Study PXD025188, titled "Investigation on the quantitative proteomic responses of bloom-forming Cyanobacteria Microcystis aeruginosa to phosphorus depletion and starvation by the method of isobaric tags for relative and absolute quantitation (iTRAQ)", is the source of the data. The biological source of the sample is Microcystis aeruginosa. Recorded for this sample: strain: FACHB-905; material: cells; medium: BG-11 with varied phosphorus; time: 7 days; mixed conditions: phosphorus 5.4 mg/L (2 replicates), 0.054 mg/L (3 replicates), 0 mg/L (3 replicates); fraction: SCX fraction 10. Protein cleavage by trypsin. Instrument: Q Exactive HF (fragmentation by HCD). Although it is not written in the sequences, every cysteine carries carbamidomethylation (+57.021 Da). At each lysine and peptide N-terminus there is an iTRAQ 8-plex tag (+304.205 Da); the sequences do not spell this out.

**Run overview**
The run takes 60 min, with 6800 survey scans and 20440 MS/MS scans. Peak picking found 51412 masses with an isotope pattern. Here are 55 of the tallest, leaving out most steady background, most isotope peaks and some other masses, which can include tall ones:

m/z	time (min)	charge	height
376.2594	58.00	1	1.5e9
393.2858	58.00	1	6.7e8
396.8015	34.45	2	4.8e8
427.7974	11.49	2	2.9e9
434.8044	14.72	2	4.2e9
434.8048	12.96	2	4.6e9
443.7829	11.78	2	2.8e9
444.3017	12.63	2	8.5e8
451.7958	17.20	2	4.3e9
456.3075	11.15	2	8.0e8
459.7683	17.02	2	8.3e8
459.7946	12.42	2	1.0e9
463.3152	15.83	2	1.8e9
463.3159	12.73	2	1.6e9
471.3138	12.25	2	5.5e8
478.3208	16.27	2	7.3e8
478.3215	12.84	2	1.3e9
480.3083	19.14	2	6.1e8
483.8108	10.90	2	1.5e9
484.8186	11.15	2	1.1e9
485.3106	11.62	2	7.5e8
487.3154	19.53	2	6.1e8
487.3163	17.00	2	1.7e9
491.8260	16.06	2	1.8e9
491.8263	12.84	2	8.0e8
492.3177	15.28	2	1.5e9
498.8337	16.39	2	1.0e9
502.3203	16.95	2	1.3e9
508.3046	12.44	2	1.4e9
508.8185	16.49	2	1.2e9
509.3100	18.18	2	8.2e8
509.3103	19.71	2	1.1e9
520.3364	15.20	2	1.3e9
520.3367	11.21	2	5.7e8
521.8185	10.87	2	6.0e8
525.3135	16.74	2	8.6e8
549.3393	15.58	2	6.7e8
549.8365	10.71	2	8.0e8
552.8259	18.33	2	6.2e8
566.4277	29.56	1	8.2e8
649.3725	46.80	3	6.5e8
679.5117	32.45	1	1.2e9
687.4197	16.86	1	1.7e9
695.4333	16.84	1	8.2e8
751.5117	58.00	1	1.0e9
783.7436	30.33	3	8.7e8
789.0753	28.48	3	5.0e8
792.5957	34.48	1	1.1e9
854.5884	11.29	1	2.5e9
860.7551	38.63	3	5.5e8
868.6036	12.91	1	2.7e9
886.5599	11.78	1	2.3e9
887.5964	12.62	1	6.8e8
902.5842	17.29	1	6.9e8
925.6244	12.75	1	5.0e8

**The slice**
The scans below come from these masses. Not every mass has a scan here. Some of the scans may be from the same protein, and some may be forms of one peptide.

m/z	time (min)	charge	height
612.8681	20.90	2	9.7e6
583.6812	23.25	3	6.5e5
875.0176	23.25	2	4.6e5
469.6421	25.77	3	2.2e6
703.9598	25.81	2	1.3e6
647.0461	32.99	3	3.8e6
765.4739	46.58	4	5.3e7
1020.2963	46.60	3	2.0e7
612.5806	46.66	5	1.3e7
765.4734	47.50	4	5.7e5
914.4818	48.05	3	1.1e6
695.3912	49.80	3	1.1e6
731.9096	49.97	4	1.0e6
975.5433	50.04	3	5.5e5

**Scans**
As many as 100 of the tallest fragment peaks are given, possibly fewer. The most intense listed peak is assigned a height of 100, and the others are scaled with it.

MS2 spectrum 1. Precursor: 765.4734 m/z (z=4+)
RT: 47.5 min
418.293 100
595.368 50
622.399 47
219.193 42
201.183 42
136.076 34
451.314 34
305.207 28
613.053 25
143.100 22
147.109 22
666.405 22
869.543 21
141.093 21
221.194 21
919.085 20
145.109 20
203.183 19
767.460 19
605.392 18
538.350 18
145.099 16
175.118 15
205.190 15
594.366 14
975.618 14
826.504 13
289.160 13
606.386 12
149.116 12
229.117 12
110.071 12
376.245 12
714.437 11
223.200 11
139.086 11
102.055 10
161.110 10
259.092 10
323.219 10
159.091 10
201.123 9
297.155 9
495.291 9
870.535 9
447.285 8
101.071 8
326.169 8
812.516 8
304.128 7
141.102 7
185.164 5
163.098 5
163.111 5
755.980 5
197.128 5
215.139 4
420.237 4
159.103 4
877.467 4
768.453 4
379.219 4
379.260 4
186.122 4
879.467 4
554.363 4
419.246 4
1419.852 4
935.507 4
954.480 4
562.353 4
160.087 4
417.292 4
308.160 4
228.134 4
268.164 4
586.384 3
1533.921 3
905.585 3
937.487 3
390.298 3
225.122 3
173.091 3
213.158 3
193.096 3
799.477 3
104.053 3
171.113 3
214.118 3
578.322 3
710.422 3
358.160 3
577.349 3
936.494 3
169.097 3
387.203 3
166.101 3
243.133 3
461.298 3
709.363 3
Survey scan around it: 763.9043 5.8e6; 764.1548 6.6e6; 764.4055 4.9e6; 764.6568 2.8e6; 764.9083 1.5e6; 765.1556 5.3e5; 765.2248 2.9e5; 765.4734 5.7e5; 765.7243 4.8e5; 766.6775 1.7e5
Fragment annotation:
418.29: b1
595.37: y3
622.40: b6^2
451.31: y1
666.41: y4
869.54: b11^2
919.09: b12^2
767.46: y5
538.35: y2
975.62: b13^2
826.50: int(PAQPK)
714.44: b4
102.06: immonium E
297.16: int(PAQ)
495.29: int(PGLIN)
101.07: immonium Q
812.52: b10^2
755.98: b9^2
268.16: int(PGL)
586.38: b3
390.30: a1
Best hit: IPAQPKPGLINVLVEITAGSK as its M+1 isotope
Certainty: 0.99
Protein: Inorganic pyrophosphatase (ppa, B0JUS6)

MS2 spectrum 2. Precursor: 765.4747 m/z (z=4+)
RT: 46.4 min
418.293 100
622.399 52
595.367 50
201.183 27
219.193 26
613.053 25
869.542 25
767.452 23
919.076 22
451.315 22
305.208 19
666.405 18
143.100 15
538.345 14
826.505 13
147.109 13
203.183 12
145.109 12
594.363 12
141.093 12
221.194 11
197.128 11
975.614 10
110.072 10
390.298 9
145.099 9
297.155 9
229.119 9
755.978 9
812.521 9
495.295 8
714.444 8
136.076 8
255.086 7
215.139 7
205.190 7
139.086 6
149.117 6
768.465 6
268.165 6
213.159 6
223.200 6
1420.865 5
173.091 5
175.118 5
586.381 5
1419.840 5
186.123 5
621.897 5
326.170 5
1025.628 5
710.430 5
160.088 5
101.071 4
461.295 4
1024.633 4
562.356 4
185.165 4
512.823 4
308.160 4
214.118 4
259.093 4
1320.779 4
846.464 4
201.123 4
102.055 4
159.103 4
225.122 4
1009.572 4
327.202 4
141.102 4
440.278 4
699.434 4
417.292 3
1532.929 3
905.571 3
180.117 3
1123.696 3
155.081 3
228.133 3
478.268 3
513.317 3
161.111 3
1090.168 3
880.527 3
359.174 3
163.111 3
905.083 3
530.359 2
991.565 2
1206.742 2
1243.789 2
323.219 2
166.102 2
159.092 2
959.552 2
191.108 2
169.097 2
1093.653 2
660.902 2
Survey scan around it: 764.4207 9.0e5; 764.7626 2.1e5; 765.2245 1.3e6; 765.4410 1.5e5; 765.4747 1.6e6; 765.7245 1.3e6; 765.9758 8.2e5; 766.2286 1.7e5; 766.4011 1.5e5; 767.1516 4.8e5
Fragment annotation:
418.29: b1
622.40: b6^2
595.37: y3
869.54: b11^2
767.45: y5
919.08: b12^2
451.32: y1
305.21: whole tag
666.41: y4
538.35: y2
826.51: int(PAQPK)
197.13: int(IT-H2O)
975.61: b13^2
390.30: a1
297.16: int(PAQ)
229.12: int(VE)
755.98: b9^2
812.52: b10^2
714.44: b4
215.14: int(IT)
268.17: int(PGL)
213.16: int(VL)
173.09: int(TA)
586.38: b3
186.12: int(NV-CO)
101.07: immonium Q
185.17: int(VL-CO)
214.12: int(NV)
1320.78: y10
201.12: int(VE-CO)
102.06: immonium E
1009.57: y7
327.20: int(INV)
141.10: int(PA-CO)
699.43: b8^2
155.08: int(PG)
228.13: int(IN)
880.53: y6
530.36: int(PK)
991.57: y7-H2O
1243.79: b6
169.10: int(PA)
660.90: y10^2
Best hit: IPAQPKPGLINVLVEITAGSK as its M+1 isotope
Certainty: 0.99
Protein: Inorganic pyrophosphatase (ppa, B0JUS6)

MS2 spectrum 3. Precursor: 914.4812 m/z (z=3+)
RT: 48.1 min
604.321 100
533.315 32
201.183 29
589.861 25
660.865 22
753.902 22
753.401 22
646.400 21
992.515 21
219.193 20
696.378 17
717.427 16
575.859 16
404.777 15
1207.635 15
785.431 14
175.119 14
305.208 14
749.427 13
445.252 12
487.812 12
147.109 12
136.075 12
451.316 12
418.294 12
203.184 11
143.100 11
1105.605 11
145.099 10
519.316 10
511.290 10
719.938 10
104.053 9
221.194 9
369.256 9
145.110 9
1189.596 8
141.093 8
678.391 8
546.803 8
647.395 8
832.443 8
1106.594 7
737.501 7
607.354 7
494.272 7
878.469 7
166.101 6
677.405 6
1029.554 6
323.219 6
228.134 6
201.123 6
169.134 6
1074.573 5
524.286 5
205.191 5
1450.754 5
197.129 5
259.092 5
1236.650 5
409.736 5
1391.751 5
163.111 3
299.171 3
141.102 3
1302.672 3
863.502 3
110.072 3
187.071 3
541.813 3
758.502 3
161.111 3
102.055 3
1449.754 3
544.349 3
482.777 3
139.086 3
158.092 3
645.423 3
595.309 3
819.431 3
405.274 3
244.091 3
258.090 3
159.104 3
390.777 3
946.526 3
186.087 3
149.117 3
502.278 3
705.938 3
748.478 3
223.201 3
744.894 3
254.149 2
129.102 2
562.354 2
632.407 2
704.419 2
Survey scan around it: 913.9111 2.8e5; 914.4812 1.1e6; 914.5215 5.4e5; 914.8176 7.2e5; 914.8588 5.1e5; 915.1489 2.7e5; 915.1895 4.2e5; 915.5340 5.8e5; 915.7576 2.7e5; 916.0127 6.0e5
Fragment annotation:
604.32: b9^2
660.87: b10^2
753.90: b12^2+i
753.40: b12^2
992.52: y9
696.38: b11^2
1207.64: b9
175.12: y1
749.43: y7
1105.61: y10
511.29: b7^2
104.05: immonium M
1189.60: b20-NH3^2
678.39: y6
546.80: b8^2
607.35: y5
494.27: y4
878.47: y8
1236.65: y11
1391.75: b11
299.17: int(LAN)
863.50: b5
102.06: immonium E
544.35: b2-H2O
482.78: b6^2
158.09: y1-NH3
595.31: b9-H2O^2
244.09: int(GAD)
946.53: b6-H2O
502.28: b7-H2O^2
744.89: b12-NH3^2
562.35: b2
Best hit: RTPGFTGADLANMLNEAAIFTAR
Certainty: 0.99
Protein: ATP-dependent zinc metalloprotease FtsH (ftsH, B0JU71)

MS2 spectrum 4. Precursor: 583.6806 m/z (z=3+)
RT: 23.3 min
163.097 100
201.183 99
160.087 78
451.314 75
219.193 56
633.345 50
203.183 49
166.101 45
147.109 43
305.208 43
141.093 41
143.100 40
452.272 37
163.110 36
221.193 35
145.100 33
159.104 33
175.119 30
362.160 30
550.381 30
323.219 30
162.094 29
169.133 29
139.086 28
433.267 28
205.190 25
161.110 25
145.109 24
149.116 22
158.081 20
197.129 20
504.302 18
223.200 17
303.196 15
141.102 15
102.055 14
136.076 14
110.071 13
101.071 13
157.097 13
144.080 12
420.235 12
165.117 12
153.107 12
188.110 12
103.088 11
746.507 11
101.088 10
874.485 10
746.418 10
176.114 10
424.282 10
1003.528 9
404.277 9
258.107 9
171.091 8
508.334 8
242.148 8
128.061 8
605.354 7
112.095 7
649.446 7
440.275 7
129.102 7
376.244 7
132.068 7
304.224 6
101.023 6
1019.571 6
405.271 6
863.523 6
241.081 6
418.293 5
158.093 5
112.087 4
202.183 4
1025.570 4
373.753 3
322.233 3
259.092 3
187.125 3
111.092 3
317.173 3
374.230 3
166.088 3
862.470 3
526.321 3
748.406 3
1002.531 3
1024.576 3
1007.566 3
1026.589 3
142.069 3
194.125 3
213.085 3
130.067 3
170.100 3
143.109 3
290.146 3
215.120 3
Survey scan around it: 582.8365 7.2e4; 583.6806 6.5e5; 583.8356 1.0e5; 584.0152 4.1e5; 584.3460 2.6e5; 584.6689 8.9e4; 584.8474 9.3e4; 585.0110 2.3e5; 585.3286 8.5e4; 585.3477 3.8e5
Fragment annotation:
451.31: y1
633.35: b3
305.21: whole tag
550.38: y2
433.27: b1
504.30: b2
102.06: immonium E
101.07: immonium Q
746.51: y4
874.49: b5
1003.53: b6
605.35: a3
649.45: y3
405.27: a1
373.75: y4^2
Best hit: QAQ[+0.9840]IQEPVVK
Certainty: 0.90
Protein: Transcription termination/antitermination protein NusG (nusG, B0JNQ3)

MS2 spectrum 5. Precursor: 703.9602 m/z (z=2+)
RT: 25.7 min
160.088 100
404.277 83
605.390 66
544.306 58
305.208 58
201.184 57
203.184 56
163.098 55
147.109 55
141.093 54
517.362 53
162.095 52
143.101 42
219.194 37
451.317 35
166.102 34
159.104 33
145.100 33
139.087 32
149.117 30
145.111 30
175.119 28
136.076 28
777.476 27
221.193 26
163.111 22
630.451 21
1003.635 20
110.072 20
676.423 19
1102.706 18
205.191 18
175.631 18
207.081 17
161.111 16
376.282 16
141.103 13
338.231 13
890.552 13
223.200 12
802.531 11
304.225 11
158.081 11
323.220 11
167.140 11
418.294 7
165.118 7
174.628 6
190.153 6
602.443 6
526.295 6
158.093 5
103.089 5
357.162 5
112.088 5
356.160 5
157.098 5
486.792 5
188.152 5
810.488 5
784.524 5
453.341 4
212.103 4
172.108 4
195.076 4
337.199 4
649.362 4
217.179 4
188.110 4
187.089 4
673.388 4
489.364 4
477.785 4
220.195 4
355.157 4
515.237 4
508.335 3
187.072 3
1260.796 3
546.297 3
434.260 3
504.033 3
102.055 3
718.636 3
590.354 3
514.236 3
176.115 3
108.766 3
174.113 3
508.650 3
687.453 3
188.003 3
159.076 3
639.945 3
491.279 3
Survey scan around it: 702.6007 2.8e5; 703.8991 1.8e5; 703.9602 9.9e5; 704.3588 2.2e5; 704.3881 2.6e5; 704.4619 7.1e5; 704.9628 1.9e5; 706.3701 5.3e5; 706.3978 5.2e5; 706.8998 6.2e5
Fragment annotation:
404.28: b1
605.39: y3
305.21: whole tag
517.36: b2
451.32: y1
777.48: y5
630.45: b3
1003.64: y7
676.42: y4
376.28: a1
890.55: y6
802.53: b5
602.44: a3
784.52: b5-H2O
489.36: a2
508.34: y2
Best hit: VLITAPGK
Certainty: 0.99
Protein: Glyceraldehyde-3-phosphate dehydrogenase (MAE_25030, B0JHH3)

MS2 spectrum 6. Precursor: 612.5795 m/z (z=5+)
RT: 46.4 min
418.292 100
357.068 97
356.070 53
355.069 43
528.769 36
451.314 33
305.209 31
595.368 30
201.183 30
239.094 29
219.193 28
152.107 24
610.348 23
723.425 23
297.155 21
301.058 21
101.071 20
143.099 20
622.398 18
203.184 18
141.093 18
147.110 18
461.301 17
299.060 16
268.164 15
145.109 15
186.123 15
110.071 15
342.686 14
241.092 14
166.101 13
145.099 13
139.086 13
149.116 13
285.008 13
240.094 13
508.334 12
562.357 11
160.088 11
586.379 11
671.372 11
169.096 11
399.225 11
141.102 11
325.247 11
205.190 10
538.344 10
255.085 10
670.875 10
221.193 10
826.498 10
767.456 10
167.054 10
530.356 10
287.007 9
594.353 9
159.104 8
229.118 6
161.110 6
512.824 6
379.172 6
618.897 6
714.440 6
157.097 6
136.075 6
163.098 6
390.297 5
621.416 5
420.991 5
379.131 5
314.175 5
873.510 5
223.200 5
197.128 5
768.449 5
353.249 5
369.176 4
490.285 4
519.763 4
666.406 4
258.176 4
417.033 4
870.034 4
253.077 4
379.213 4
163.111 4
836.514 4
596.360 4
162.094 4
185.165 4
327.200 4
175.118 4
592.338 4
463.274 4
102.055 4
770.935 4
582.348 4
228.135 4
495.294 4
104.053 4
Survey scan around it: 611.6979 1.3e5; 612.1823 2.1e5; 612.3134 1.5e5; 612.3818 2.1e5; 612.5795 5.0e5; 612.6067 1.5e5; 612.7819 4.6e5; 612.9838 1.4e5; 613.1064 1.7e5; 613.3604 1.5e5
Fragment annotation:
418.29: b1
451.31: y1
305.21: whole tag
595.37: y3
101.07: immonium Q
622.40: b6^2
586.38: b3
538.34: y2
767.46: y5
714.44: b4
390.30: a1
666.41: y4
870.03: b11^2
102.06: immonium E
Best hit: IPAQPKPGLIN[+0.9840]VLVEITAGSK
Certainty: 0.70
Alternatives: IPAQPKPGLINVLVEITAGSK as its M+1 isotope (0.20)
The extra dalton could be deamidation or an isotope peak.
Protein: Inorganic pyrophosphatase (ppa, B0JUS6)

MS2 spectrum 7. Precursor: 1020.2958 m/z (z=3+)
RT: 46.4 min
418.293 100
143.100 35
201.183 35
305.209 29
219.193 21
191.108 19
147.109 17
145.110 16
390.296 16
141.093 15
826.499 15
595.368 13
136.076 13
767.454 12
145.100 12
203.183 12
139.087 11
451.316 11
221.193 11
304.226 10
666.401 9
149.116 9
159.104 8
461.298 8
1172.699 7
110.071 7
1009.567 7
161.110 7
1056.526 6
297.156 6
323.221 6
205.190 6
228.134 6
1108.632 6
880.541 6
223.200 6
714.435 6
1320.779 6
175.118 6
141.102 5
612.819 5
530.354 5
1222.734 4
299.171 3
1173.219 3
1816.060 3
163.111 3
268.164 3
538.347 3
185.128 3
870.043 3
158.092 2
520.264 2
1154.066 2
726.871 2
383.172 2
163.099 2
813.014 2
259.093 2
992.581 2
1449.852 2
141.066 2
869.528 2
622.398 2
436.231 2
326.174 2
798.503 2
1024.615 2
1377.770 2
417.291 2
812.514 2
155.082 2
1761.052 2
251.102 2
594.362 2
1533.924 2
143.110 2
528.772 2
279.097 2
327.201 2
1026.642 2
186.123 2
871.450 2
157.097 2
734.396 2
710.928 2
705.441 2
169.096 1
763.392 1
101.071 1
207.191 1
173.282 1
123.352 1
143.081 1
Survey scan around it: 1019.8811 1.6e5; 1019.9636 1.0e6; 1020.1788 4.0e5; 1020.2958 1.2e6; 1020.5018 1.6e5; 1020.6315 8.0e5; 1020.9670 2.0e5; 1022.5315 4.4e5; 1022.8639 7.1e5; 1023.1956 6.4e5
Fragment annotation:
418.29: b1
305.21: whole tag
390.30: a1
826.50: int(PAQPK)
595.37: y3
767.45: y5
451.32: y1
666.40: y4
1172.70: y17^2
1009.57: y7
1108.63: y8
880.54: y6
714.44: b4
1320.78: y10
268.16: int(PGL)
538.35: y2
813.01: b10^2+i
869.53: b11^2
622.40: b6^2
812.51: b10^2
327.20: int(INV)
101.07: immonium Q
Best hit: IPAQPKPGLINVLVEITAGSK as its M+1 isotope
Certainty: 0.70
Alternatives: IPAQPKPGLIN[+0.9840]VLVEITAGSK (0.25)
The extra dalton could be deamidation or an isotope peak.
Protein: Inorganic pyrophosphatase (ppa, B0JUS6)

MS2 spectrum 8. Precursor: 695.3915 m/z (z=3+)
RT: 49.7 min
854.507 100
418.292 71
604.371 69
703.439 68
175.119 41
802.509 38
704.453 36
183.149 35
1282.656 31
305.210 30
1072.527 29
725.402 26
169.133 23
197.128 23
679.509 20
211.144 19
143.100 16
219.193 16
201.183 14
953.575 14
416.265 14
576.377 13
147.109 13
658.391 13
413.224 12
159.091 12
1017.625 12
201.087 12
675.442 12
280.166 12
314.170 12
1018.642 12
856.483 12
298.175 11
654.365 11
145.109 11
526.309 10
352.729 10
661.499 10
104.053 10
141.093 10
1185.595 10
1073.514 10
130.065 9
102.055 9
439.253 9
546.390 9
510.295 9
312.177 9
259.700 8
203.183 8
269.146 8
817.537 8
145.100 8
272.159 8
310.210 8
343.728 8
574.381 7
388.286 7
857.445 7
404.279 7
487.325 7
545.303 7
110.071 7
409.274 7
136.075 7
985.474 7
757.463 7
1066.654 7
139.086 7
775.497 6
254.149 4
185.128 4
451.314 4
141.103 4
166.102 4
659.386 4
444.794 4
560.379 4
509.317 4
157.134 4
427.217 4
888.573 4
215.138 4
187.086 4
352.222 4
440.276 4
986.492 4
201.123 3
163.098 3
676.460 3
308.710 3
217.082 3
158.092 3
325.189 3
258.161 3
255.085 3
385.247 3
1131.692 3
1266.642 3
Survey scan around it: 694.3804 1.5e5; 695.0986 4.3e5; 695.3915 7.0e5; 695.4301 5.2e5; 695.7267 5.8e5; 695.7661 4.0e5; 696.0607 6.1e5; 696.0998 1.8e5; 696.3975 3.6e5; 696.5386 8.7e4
Fragment annotation:
418.29: b1
604.37: b2
703.44: b3
175.12: y1
802.51: b4
1282.66: y11
305.21: whole tag
1072.53: y9
725.40: y6
576.38: a2
413.22: y3
159.09: immonium W
675.44: a3
280.17: int(PLS-H2O)
298.18: int(PLS)
654.37: y5
526.31: y4
104.05: immonium M
1185.60: y10
102.06: immonium E
312.18: y2
310.21: int(VPL)
110.07: immonium H
985.47: y8
427.22: int(PLSE)
158.09: y1-NH3
Best hit: IWVVPLSEMAQLTHR
Certainty: 0.99
Protein: Precorrin-4 C11-methyltransferase (cobM, B0JI93)

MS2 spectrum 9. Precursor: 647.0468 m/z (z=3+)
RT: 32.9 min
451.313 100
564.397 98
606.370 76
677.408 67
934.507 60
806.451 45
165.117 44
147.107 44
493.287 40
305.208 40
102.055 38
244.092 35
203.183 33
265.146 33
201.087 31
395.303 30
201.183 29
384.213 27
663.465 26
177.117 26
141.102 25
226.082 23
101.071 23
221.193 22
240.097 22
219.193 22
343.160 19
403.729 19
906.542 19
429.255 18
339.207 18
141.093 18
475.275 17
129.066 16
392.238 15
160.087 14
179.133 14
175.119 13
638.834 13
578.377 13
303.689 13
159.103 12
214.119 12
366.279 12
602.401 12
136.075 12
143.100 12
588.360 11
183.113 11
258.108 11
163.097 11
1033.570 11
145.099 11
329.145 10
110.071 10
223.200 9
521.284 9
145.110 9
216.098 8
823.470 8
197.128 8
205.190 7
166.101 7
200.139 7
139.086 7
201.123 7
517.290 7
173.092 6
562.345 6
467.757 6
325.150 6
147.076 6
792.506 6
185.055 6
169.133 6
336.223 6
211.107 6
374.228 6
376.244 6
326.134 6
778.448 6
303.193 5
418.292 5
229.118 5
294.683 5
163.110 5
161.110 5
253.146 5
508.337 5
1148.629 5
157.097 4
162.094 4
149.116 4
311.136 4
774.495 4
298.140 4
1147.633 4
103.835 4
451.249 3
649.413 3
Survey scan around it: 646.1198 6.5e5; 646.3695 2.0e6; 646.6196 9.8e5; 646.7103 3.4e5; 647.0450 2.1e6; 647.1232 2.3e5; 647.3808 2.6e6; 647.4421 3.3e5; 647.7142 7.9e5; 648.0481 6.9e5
Fragment annotation:
451.31: y1
564.40: y2
606.37: b3
677.41: b4
934.51: b6
806.45: b5
493.29: b2
305.21: whole tag
102.06: immonium E
663.47: y3
101.07: immonium Q
343.16: int(VNE)
906.54: y5
475.28: b2-H2O
392.24: b1
578.38: a3
588.36: b3-H2O
1033.57: b7
329.15: int(AEQ)
325.15: int(VNE-H2O)
792.51: y4
774.50: y4-H2O
649.41: a4
Best hit: STIAEQVNEVLK
Certainty: 0.99
Protein: Glyceraldehyde-3-phosphate dehydrogenase (MAE_25030, B0JHH3)

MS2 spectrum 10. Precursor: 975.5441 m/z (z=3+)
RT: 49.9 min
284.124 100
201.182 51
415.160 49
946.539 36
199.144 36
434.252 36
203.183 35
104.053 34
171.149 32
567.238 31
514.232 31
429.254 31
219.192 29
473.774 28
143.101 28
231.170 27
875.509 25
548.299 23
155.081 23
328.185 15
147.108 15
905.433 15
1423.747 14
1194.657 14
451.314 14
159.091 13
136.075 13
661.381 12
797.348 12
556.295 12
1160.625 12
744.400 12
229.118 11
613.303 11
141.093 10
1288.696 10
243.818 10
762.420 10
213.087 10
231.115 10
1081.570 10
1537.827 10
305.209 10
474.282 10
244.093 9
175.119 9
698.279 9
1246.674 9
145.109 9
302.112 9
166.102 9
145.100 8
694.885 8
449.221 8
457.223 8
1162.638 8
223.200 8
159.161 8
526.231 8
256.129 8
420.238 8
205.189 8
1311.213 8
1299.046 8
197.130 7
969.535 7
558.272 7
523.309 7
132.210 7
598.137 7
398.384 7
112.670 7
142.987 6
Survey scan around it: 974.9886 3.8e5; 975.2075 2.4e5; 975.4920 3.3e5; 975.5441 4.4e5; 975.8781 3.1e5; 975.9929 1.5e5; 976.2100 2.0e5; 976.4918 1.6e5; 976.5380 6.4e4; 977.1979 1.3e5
Fragment annotation:
946.54: b6
434.25: b1
875.51: b5
548.30: b2
1423.75: y9
1194.66: y7
451.31: y1
661.38: b3
1160.63: b8
744.40: b4-H2O
1288.70: b9
762.42: b4
1081.57: y6
305.21: whole tag
969.54: prec-NH3^3
Best hit: ENITLAVDQVLTQLSEEERK as its M+1 isotope
Certainty: 0.98
Protein: Bicarbonate transport system ATP-binding protein (MAE_20010, B0JXJ6)

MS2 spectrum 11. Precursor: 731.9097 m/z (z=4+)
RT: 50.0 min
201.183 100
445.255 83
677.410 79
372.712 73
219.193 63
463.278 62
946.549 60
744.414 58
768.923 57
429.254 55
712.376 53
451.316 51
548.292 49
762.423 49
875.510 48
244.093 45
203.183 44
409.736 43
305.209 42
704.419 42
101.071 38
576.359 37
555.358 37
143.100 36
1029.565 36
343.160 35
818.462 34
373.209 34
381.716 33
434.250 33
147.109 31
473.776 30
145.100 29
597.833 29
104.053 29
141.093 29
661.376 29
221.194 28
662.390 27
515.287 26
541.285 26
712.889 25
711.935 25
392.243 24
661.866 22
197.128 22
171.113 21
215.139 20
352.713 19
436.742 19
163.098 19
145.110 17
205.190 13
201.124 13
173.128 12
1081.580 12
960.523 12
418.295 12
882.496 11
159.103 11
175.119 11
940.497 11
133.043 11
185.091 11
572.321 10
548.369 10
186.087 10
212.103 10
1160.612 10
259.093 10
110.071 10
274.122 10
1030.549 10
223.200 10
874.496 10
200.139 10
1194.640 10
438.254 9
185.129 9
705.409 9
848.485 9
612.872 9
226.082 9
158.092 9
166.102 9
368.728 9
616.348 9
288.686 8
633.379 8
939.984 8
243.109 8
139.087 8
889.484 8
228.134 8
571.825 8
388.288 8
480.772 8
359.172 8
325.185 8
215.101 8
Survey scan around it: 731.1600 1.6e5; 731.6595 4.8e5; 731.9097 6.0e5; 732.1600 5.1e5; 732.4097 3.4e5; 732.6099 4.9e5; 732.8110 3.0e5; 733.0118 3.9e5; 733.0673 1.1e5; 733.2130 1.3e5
Fragment annotation:
946.55: b6
744.41: b4-H2O
768.92: y10^2
712.38: y9^2
451.32: y1
548.29: b2
762.42: b4
875.51: b5
305.21: whole tag
101.07: immonium Q
343.16: int(VDQ)
818.46: y11^2
434.25: b1
597.83: y7^2
661.38: b3
541.29: y6^2
661.87: y8^2
1081.58: y6
882.50: y12^2
1194.64: y7
848.49: y4-NH3
368.73: y3^2
633.38: a3
939.98: y13^2
Best hit: ENITLAVDQVLTQLSEEERK as its M+1 isotope
Certainty: 0.98
Protein: Bicarbonate transport system ATP-binding protein (MAE_20010, B0JXJ6)

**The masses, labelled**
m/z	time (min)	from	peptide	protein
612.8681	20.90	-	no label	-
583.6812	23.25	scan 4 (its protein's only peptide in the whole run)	QAQ[+0.9840]IQEPVVK	nusG (rests on one peptide)
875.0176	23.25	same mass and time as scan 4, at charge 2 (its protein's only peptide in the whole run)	QAQ[+0.9840]IQEPVVK	nusG (rests on one peptide)
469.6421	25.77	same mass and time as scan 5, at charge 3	VLITAPGK	Glyceraldehyde-3-phosphate dehydrogenase (B0JHH3)
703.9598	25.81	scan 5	VLITAPGK	Glyceraldehyde-3-phosphate dehydrogenase (B0JHH3)
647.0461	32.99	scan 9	STIAEQVNEVLK	Glyceraldehyde-3-phosphate dehydrogenase (B0JHH3)
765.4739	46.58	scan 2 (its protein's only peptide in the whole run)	IPAQPKPGLINVLVEITAGSK as its M+1 isotope	ppa (rests on one peptide)
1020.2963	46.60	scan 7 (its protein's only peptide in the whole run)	IPAQPKPGLINVLVEITAGSK as its M+1 isotope (uncertain)	ppa (rests on one peptide)
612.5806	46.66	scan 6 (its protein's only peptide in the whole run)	IPAQPKPGLIN[+0.9840]VLVEITAGSK (uncertain)	ppa (rests on one peptide)
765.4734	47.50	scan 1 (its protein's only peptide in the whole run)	IPAQPKPGLINVLVEITAGSK as its M+1 isotope	ppa (rests on one peptide)
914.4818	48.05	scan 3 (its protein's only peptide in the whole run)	RTPGFTGADLANMLNEAAIFTAR	ftsH (rests on one peptide)
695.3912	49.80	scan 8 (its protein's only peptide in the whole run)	IWVVPLSEMAQLTHR	cobM (rests on one peptide)
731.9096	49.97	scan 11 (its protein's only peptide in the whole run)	ENITLAVDQVLTQLSEEERK as its M+1 isotope	Bicarbonate transport system ATP-binding protein (B0JXJ6) (rests on one peptide)
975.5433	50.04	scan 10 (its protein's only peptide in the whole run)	ENITLAVDQVLTQLSEEERK as its M+1 isotope	Bicarbonate transport system ATP-binding protein (B0JXJ6) (rests on one peptide)

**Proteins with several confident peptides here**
- Scans 5 and 9: 2 peptides of Glyceraldehyde-3-phosphate dehydrogenase (MAE_25030, B0JHH3). These scans cover residues 118-125 and 253-264 of its 338 residues.